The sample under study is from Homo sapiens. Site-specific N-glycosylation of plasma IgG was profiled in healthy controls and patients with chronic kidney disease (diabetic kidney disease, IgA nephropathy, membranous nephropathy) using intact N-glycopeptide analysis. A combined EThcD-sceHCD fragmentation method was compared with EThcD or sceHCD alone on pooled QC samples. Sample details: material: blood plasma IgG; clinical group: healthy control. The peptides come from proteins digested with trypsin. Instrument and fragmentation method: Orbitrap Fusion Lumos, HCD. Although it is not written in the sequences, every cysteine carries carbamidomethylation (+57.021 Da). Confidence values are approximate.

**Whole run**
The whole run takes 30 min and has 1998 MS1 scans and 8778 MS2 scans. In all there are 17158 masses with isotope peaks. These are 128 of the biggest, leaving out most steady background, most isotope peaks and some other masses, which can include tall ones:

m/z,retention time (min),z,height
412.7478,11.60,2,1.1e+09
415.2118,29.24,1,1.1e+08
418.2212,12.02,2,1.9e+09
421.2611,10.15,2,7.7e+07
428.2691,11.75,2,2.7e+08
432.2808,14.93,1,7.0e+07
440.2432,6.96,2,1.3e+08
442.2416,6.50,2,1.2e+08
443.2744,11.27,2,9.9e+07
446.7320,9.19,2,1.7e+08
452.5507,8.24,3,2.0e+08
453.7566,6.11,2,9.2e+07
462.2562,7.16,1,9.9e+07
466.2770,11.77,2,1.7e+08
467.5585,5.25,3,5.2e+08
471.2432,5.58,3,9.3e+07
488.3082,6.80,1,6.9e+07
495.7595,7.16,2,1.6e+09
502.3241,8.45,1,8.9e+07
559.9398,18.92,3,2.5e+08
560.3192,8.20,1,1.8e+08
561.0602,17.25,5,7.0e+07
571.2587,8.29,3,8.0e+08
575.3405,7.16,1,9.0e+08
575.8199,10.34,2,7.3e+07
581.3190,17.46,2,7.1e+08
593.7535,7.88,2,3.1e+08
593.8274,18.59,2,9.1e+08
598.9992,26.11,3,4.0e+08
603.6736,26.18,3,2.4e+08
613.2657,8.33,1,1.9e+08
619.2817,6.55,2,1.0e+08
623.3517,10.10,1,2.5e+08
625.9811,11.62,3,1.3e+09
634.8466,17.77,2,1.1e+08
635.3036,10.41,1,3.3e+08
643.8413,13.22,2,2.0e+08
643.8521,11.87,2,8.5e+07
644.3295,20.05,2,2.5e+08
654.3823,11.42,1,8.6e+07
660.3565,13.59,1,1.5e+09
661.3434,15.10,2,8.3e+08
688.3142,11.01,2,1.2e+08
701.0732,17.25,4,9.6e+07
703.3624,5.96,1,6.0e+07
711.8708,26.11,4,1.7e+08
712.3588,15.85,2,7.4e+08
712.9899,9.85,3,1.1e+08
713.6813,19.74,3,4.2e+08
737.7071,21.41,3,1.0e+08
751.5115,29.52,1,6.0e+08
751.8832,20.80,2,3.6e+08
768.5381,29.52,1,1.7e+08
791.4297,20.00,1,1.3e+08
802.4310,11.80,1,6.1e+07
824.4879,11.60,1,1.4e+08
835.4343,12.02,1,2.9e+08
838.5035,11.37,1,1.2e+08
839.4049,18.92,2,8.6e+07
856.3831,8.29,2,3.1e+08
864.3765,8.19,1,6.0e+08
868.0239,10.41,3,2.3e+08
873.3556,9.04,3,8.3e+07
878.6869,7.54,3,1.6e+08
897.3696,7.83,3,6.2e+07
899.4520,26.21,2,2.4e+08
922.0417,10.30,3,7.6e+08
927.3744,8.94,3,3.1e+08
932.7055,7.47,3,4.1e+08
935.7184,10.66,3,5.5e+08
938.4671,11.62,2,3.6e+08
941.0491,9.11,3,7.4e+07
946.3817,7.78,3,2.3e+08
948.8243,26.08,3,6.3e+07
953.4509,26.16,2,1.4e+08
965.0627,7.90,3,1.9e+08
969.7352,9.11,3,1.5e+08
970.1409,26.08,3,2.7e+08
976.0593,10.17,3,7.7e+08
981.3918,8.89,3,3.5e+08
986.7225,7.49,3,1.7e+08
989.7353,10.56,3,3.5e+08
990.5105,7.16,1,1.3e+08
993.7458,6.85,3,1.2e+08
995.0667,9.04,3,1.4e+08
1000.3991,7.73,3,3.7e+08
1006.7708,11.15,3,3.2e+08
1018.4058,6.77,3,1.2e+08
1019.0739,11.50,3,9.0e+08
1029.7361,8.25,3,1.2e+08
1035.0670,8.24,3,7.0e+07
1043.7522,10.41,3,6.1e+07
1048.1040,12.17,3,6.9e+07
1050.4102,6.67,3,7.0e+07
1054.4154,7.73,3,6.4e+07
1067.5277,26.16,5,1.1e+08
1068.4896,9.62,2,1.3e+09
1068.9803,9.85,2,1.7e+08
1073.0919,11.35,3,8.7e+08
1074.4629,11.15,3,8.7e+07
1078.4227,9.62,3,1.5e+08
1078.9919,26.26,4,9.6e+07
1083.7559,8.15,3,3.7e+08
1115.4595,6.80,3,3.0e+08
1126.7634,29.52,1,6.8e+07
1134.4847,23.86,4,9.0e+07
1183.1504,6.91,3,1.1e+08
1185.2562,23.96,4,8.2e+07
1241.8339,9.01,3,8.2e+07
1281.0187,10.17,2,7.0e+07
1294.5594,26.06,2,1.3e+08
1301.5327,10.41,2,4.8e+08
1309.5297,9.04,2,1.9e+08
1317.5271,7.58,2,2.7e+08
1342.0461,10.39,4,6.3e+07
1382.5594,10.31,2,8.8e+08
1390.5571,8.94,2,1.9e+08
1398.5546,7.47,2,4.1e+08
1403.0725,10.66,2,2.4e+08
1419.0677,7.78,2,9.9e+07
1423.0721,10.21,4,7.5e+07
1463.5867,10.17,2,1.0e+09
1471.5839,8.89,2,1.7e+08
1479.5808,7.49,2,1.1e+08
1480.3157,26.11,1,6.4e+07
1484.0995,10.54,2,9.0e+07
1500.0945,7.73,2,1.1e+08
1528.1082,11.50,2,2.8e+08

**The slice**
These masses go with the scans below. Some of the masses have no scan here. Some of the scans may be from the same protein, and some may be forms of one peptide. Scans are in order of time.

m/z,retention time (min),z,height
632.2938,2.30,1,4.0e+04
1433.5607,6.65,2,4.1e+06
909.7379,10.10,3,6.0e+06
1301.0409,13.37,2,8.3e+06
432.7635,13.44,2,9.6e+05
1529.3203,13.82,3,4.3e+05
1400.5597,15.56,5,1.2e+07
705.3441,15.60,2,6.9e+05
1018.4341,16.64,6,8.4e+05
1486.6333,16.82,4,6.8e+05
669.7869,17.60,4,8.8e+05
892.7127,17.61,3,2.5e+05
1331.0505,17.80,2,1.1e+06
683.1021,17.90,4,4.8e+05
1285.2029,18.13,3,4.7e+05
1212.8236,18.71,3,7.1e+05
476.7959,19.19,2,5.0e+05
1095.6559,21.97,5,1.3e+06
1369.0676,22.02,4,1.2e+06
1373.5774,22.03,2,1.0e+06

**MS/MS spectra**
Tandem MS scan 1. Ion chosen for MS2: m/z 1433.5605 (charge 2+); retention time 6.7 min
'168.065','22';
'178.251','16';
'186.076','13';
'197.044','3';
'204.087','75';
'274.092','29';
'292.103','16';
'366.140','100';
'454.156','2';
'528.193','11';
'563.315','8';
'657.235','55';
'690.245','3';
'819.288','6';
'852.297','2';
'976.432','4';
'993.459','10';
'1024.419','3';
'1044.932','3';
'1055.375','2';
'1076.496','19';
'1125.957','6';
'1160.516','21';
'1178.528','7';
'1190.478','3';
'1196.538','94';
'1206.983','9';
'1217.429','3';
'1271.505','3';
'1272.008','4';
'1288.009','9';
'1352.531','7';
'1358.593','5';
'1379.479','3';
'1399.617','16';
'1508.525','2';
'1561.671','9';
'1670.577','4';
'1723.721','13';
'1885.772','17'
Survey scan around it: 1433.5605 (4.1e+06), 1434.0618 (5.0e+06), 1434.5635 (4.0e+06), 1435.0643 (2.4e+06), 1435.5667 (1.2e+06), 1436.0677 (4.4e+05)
Marked peaks: none made
Sequence: unassigned

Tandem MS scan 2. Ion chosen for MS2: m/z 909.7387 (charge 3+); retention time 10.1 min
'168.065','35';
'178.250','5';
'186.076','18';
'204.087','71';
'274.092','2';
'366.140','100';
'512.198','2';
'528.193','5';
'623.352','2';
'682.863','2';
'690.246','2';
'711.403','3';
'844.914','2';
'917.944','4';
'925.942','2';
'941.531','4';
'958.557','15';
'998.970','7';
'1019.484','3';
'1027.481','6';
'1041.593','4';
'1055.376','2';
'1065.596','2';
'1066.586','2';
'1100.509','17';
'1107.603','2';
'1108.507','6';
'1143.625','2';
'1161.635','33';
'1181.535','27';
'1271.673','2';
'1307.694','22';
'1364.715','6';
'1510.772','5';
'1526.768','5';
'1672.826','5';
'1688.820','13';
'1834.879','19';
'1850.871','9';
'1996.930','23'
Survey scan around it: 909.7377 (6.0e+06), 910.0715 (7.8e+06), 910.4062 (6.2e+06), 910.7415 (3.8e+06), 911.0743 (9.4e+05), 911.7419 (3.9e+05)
Marked peaks: none made
Sequence: unknown

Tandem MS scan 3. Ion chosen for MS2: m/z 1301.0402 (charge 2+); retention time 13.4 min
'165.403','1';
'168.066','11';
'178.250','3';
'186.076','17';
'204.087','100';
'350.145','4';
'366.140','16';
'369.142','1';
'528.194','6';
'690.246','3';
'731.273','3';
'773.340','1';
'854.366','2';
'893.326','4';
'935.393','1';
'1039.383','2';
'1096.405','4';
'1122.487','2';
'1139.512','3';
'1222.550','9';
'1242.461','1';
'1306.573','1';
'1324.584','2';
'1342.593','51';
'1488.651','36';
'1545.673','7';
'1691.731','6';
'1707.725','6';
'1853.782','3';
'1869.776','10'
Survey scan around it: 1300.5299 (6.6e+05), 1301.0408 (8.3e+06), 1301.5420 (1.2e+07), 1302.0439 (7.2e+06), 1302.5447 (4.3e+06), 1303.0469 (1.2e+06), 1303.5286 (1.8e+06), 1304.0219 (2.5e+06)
Marked peaks: none made
Sequence: no peptide assigned

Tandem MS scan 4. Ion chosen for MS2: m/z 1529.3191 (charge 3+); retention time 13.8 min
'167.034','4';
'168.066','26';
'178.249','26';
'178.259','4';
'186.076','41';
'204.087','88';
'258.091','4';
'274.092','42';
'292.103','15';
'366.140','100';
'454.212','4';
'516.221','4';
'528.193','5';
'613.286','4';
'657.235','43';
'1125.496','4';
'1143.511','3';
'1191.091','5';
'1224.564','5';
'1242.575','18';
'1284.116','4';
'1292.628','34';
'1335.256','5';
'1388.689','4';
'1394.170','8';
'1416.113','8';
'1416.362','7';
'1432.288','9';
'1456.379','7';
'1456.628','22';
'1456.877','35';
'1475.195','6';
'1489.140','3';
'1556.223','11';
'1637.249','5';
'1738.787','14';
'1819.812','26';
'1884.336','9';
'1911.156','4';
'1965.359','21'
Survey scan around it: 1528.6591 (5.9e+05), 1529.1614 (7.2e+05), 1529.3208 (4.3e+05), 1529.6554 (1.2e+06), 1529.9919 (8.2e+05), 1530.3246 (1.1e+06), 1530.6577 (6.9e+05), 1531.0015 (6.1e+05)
Marked peaks: none made
Sequence: unidentified

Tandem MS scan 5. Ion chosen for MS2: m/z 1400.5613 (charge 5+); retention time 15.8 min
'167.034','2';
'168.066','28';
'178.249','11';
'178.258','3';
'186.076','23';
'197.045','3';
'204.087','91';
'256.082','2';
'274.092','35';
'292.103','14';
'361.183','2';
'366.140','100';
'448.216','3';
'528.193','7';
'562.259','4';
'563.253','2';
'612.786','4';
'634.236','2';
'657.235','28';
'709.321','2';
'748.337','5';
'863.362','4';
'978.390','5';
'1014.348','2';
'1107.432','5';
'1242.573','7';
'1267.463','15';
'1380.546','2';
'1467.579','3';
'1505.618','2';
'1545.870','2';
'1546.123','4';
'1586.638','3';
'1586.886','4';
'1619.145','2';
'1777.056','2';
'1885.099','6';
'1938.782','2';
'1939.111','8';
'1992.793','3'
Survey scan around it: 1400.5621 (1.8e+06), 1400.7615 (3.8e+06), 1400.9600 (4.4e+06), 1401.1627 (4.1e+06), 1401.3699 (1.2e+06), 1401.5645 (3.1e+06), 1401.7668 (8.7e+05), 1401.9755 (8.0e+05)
Marked peaks: none made
Sequence: no reliable match

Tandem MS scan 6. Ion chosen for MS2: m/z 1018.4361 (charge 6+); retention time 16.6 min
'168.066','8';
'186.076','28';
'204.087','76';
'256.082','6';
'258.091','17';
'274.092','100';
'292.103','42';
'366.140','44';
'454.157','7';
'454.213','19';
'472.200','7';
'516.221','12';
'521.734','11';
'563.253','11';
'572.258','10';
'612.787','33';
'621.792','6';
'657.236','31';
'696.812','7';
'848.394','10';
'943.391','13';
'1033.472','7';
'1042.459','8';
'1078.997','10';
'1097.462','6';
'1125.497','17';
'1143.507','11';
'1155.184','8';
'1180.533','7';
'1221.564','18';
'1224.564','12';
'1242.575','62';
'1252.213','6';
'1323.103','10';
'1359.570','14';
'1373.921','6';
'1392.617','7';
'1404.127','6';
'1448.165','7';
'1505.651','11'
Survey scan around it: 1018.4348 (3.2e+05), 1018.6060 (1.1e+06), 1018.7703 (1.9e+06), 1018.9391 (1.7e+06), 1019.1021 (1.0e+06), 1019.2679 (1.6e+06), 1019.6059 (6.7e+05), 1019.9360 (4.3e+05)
Marked peaks: none made
Sequence: unknown

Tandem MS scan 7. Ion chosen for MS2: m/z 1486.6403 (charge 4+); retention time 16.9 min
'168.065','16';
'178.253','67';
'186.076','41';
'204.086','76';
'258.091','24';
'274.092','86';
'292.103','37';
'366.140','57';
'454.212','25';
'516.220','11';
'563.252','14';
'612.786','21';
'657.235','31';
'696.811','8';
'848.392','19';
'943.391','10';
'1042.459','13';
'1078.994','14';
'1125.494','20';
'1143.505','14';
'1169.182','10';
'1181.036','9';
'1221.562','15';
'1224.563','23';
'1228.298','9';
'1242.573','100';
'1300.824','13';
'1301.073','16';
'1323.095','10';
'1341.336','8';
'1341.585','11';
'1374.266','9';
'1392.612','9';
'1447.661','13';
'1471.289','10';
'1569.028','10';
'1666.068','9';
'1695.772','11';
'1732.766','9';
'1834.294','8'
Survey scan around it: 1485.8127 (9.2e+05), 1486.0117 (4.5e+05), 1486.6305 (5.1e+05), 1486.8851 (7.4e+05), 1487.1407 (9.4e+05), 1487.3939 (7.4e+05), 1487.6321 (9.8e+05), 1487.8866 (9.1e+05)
Marked peaks: none made
Sequence: unknown

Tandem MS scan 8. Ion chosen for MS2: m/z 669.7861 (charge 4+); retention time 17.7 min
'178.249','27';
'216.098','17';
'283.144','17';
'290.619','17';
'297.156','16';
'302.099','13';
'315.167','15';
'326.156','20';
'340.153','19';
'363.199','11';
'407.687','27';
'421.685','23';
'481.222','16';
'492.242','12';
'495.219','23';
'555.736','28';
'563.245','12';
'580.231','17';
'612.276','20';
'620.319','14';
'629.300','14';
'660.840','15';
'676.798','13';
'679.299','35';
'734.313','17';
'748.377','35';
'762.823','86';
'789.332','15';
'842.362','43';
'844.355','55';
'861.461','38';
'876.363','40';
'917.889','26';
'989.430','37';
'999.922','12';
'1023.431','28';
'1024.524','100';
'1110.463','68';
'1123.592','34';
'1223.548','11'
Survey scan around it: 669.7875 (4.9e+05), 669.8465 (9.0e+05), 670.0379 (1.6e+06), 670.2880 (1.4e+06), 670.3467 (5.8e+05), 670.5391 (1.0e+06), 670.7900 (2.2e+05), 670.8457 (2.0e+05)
Marked peaks:
363.20 → y3 +TSR
492.24 → y4 +E
629.30 → y5 +H
789.33 → y6 +C
876.36 → y7 +S
1023.43 → y8 +F
1110.46 → y9 +S
555.74 → y9++
1223.55 → y10 +I
612.28 → y10++
676.80 → y11++ +E
734.31 → y12++ +D
762.82 → y13++ +G
844.36 → y14++ +Y
563.25 → y14+++
917.89 → y15++ +F
283.14 → b3 +PAN
580.23 → b5 +HC
290.62 → b5++
679.30 → b6 +V
340.15 → b6++
842.36 → b7 +Y
421.69 → b7++
989.43 → b8 +F
495.22 → b8++
302.10 → internal GDE
Sequence: PANHCVYFYGDEISFSCHETSR - 0.99
From: C4b-binding protein alpha chain (C4BPA, P04003)

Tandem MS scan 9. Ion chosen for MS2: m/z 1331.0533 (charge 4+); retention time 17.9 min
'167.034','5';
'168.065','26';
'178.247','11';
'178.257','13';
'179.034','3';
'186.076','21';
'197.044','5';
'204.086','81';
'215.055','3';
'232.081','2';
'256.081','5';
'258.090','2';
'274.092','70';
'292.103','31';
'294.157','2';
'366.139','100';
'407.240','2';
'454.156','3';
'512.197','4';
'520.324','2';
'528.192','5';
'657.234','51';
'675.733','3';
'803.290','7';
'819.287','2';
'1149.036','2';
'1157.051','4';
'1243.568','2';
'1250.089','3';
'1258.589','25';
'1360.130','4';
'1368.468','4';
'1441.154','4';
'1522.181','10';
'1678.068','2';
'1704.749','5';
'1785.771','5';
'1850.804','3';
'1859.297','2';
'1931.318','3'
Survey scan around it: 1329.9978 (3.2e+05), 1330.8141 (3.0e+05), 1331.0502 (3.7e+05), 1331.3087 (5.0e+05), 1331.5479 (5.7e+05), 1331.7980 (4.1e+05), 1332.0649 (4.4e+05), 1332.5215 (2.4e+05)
Marked peaks: none made
Sequence: not identified

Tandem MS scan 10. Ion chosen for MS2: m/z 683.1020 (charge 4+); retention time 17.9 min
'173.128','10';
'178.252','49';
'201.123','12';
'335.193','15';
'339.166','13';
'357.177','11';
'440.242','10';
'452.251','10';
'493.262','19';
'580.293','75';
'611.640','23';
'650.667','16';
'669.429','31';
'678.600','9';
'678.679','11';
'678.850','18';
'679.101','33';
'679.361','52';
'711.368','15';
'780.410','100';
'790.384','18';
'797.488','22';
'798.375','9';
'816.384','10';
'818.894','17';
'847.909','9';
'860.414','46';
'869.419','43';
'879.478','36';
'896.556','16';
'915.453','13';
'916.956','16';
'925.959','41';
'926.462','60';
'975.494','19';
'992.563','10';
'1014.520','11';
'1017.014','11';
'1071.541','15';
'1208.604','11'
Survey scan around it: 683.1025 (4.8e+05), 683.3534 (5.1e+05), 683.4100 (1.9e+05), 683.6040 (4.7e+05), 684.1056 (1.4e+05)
Marked peaks:
335.19 → y3 +STK
493.26 → y5 +SA
580.29 → y6 +S
679.36 → y7 +V
780.41 → y8 +T
879.48 → y9 +V
440.24 → y9++
992.56 → y10 +L
Sequence: IRDTAM(ox)FFAHWGQGTLVTVSSASTK with an M+2 precursor - 0.80; or IRDTAMFFAHW(ox)GQGTLVTVSSASTK with an M+2 precursor - 0.05
The doubt is over which residue is modified.
From: Immunoglobulin gamma-1 heavy chain (P0DOX5)

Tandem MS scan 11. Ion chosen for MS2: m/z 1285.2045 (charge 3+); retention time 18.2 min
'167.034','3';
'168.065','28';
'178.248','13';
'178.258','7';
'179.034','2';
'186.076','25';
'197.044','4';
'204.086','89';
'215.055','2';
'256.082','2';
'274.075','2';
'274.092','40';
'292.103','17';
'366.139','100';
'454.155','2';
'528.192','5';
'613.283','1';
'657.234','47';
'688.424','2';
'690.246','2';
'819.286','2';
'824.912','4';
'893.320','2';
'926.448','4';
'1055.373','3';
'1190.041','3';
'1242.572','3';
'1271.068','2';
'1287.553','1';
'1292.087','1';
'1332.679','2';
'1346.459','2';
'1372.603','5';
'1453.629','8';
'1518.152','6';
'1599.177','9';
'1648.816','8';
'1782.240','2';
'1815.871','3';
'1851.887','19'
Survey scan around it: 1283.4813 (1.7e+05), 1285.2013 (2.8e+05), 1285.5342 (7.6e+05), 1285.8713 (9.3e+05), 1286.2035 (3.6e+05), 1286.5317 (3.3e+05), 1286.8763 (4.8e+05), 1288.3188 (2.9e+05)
Marked peaks: none made
Sequence: no reliable match

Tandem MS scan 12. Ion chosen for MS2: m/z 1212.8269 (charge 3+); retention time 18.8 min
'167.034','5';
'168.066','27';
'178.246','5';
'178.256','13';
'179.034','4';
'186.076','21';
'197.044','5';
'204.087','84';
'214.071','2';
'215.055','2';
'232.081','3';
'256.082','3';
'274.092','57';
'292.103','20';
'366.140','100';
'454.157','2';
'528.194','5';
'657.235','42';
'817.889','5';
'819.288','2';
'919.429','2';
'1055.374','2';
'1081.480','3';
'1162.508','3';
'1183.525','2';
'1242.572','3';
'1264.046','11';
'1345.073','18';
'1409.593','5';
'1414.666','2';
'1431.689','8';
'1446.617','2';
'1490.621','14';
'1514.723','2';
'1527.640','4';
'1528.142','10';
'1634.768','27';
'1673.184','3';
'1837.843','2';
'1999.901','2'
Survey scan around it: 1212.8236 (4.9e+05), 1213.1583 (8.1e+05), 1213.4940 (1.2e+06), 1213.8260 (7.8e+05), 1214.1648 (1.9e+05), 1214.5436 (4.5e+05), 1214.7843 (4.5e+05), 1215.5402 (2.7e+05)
Marked peaks: none made
Sequence: none found

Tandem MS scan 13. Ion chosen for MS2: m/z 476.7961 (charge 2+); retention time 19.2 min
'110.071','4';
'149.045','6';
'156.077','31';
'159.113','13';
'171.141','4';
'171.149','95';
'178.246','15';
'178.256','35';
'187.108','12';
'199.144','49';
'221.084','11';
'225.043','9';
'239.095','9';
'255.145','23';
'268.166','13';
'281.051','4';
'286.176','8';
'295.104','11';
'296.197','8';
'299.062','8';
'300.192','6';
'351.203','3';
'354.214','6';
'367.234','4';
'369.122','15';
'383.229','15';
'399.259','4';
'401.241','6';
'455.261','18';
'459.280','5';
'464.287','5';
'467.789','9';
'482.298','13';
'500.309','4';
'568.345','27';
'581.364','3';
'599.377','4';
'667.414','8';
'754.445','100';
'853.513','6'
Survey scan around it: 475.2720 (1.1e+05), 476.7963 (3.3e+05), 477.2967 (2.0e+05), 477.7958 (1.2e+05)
Marked peaks:
156.08 → y1 +H
255.15 → y2 +V
354.21 → y3 +V
455.26 → y4 +T
568.35 → y5 +L
667.41 → y6 +V
754.45 → y7 +S
853.51 → y8 +V
199.14 → b2 +VV
286.18 → b3 +S
599.38 → b6 +VLT
268.17 → b3-H2O
367.23 → b4-H2O
581.36 → b6-H2O
171.15 → a2
467.79 → p-H2O++
159.11 → internal VS-CO
187.11 → internal VS
300.19 → internal SVL
399.26 → internal VSVL
401.24 → internal SVLT
110.07 → imm(H)
Sequence: VVSVLTVVH - 0.99
From: Immunoglobulin heavy constant gamma 2 (IGHG2, P01859)

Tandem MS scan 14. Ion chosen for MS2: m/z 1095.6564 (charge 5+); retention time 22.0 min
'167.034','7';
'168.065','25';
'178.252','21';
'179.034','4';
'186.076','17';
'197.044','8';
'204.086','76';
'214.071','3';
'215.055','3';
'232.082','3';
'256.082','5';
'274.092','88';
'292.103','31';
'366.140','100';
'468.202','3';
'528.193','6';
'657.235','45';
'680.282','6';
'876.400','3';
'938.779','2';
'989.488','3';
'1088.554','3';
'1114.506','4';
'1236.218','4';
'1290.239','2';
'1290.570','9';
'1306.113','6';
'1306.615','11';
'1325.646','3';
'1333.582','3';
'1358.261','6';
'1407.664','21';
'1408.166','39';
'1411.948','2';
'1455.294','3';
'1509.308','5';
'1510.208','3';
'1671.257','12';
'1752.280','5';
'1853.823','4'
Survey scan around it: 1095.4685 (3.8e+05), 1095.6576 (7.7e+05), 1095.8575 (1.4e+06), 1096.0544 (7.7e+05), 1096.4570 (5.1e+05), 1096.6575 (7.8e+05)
Marked peaks:
468.20 → b4
680.28 → b6 +PD
876.40 → b8 +PV
989.49 → b9 +L
1088.55 → b10 +V
168.07 → HexNAc-2H2O oxonium
186.08 → HexNAc-H2O oxonium
204.09 → HexNAc oxonium
274.09 → NeuAc-H2O oxonium
292.10 → NeuAc oxonium
366.14 → HexHexNAc oxonium
528.19 → Hex2HexNAc oxonium
657.24 → HexHexNAcNeuAc oxonium
938.78 → Y1+++
1114.51 → Y4+++
1306.11 → Y0++
1407.66 → Y1++
1671.26 → Y4++
1752.28 → Y5++
1306.62 → Y0++ 13C
1408.17 → Y1++ 13C
Sequence: LGHCPDPVLVNGEFSSSGPVN(HexNAc5Hex6NeuAc3)VSDK with an M+2 precursor - 0.90
From: C4b-binding protein beta chain (C4BPB, P20851)

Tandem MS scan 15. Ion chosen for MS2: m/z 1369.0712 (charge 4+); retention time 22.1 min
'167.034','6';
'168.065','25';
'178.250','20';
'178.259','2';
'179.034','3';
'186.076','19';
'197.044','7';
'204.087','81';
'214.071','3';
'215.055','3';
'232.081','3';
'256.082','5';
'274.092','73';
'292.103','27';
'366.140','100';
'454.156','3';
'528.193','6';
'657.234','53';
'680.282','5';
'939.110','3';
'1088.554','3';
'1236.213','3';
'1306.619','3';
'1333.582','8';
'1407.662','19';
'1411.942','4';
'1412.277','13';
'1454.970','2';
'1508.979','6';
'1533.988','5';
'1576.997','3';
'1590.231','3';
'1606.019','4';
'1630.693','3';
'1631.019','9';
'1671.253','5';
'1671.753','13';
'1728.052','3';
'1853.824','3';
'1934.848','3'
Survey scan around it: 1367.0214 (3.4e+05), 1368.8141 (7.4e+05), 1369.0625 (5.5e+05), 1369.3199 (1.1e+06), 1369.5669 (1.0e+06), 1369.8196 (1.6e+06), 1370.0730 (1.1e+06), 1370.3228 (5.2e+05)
Marked peaks: none made
Sequence: no reliable match

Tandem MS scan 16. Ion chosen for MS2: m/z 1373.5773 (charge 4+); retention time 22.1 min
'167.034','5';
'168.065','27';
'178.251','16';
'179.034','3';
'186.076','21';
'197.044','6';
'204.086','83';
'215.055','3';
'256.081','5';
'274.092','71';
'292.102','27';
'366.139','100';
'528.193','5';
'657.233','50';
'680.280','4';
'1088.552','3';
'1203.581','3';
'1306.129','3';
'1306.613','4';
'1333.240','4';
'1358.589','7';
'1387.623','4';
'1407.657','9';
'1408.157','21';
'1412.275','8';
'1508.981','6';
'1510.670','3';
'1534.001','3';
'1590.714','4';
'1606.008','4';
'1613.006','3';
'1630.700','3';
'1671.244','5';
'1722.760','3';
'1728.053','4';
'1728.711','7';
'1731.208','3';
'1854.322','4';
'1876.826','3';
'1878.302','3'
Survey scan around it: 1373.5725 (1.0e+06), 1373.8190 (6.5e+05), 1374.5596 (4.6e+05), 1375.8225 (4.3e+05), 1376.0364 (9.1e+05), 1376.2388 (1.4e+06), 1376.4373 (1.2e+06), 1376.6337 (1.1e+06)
Marked peaks: none made
Sequence: unassigned

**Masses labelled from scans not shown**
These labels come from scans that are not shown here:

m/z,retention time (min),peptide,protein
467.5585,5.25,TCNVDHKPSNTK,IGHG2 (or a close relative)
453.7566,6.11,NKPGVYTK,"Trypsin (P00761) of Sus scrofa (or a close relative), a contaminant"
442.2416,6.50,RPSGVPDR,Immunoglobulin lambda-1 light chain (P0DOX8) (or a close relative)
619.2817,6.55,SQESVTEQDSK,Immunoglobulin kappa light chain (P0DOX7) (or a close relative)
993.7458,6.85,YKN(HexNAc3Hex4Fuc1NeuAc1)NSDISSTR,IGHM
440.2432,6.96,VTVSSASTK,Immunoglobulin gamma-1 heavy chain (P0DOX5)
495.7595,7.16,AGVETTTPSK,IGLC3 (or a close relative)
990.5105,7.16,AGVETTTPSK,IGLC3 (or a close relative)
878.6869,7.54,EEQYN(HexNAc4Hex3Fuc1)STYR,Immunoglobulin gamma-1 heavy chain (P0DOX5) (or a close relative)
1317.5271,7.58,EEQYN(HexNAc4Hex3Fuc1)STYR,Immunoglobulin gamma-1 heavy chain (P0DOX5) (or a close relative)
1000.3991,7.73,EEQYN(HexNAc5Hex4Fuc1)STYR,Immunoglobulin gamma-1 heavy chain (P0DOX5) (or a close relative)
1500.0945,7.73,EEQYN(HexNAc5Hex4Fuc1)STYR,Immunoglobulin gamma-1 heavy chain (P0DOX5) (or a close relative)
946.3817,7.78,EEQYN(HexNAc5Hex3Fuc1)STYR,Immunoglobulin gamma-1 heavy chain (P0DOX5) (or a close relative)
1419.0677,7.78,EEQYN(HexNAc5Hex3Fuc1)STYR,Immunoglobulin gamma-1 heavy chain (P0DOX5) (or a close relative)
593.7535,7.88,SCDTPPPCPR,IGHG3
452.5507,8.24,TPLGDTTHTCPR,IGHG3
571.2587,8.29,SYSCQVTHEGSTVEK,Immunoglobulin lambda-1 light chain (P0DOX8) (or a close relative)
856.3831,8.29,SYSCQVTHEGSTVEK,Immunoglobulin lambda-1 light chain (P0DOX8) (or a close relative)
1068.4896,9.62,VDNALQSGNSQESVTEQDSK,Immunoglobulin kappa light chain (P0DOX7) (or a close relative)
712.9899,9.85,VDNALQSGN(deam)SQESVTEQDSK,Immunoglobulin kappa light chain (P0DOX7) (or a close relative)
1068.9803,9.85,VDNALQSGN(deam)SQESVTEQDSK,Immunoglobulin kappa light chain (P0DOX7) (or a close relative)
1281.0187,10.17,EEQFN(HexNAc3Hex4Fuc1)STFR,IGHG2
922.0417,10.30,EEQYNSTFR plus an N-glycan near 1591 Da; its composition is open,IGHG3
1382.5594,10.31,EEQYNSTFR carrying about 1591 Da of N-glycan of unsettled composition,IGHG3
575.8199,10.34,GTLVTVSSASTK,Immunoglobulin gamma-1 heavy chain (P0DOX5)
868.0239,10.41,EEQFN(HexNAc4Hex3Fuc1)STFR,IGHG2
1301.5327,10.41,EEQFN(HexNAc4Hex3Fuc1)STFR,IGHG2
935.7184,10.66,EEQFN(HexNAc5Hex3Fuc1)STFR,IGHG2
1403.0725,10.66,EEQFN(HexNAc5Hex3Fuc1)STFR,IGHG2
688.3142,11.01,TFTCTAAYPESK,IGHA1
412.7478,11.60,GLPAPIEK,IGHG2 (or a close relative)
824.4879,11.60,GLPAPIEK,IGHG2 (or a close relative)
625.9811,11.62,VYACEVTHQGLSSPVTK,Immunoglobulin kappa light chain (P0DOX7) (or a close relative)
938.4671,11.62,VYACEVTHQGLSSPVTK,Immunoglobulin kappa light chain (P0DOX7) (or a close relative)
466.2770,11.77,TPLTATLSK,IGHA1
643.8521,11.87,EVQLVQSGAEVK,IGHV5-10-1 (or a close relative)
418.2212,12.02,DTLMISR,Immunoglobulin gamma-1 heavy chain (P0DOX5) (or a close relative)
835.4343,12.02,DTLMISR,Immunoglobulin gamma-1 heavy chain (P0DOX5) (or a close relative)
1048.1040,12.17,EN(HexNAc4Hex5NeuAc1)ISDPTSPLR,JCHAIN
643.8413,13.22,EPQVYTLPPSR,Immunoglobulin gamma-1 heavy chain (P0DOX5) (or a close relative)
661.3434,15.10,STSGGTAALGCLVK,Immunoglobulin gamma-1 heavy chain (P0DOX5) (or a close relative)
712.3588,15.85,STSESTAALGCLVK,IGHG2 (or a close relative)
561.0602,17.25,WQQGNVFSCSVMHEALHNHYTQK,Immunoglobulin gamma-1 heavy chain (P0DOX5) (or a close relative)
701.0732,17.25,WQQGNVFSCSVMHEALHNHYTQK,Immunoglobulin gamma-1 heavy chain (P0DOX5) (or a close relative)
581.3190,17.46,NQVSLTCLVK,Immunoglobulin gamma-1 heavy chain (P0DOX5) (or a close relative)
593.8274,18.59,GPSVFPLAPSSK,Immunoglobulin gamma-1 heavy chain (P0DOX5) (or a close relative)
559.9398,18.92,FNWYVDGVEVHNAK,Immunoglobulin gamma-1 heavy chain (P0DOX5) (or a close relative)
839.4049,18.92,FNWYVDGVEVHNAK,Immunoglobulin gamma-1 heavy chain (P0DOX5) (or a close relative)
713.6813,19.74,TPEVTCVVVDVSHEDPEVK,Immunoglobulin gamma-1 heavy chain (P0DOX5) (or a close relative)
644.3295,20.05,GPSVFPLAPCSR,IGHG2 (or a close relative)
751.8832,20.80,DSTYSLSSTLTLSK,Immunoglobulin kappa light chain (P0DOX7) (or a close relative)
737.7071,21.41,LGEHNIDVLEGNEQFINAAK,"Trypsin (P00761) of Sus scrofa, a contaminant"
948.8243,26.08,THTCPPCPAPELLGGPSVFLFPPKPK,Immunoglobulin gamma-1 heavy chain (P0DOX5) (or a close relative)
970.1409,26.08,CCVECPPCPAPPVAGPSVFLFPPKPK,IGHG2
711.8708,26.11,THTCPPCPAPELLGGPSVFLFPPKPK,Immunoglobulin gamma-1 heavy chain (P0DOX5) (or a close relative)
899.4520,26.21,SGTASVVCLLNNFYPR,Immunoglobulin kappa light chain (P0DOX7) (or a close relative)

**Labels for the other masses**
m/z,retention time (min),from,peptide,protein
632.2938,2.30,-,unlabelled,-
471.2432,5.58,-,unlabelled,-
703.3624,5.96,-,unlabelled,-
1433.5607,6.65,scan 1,unlabelled,-
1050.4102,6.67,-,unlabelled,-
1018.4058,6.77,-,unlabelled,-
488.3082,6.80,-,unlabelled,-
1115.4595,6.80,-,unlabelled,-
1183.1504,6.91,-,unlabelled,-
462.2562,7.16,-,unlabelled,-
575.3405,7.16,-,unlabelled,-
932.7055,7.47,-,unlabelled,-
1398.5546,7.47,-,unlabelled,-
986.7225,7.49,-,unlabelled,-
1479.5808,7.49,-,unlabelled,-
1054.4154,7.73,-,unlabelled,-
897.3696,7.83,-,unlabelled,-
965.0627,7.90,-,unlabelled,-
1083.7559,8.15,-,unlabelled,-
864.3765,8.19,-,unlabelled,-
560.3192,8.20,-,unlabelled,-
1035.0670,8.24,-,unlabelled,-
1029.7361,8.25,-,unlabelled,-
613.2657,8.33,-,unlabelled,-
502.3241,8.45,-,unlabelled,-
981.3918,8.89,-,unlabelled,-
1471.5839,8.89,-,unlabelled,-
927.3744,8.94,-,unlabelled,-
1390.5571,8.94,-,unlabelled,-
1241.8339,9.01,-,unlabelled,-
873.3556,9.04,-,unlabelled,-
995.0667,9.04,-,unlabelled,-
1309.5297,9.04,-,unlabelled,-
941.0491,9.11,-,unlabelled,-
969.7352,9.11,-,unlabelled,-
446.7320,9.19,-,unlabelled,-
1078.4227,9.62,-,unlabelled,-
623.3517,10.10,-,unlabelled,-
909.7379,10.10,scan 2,unlabelled,-
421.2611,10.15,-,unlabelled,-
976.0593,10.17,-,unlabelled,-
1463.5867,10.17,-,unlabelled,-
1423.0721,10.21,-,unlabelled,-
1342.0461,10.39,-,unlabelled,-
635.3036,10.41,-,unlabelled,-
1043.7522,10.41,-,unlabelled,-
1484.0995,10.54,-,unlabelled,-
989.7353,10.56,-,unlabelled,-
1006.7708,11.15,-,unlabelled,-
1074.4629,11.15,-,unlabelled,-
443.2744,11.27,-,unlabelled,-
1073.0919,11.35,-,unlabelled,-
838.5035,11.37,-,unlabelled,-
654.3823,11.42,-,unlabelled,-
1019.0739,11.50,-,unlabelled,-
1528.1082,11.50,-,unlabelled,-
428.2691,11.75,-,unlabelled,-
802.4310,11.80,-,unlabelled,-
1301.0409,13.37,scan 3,unlabelled,-
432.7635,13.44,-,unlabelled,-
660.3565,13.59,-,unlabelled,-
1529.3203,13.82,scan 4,unlabelled,-
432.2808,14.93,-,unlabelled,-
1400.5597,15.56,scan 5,unlabelled,-
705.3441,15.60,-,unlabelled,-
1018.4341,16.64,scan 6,unlabelled,-
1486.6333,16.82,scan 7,unlabelled,-
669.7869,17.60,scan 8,PANHCVYFYGDEISFSCHETSR,C4BPA
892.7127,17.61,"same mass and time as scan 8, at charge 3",PANHCVYFYGDEISFSCHETSR,C4BPA
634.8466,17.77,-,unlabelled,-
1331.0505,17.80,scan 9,unlabelled,-
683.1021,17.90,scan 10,IRDTAM(ox)FFAHWGQGTLVTVSSASTK with an M+2 precursor (site uncertain),Immunoglobulin gamma-1 heavy chain (P0DOX5)
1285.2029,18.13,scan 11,unlabelled,-
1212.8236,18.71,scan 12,unlabelled,-
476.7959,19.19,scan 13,VVSVLTVVH,IGHG2
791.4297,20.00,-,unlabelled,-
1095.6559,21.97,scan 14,LGHCPDPVLVNGEFSSSGPVN(HexNAc5Hex6NeuAc3)VSDK with an M+2 precursor,C4BPB
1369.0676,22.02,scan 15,unlabelled,-
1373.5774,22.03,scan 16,unlabelled,-
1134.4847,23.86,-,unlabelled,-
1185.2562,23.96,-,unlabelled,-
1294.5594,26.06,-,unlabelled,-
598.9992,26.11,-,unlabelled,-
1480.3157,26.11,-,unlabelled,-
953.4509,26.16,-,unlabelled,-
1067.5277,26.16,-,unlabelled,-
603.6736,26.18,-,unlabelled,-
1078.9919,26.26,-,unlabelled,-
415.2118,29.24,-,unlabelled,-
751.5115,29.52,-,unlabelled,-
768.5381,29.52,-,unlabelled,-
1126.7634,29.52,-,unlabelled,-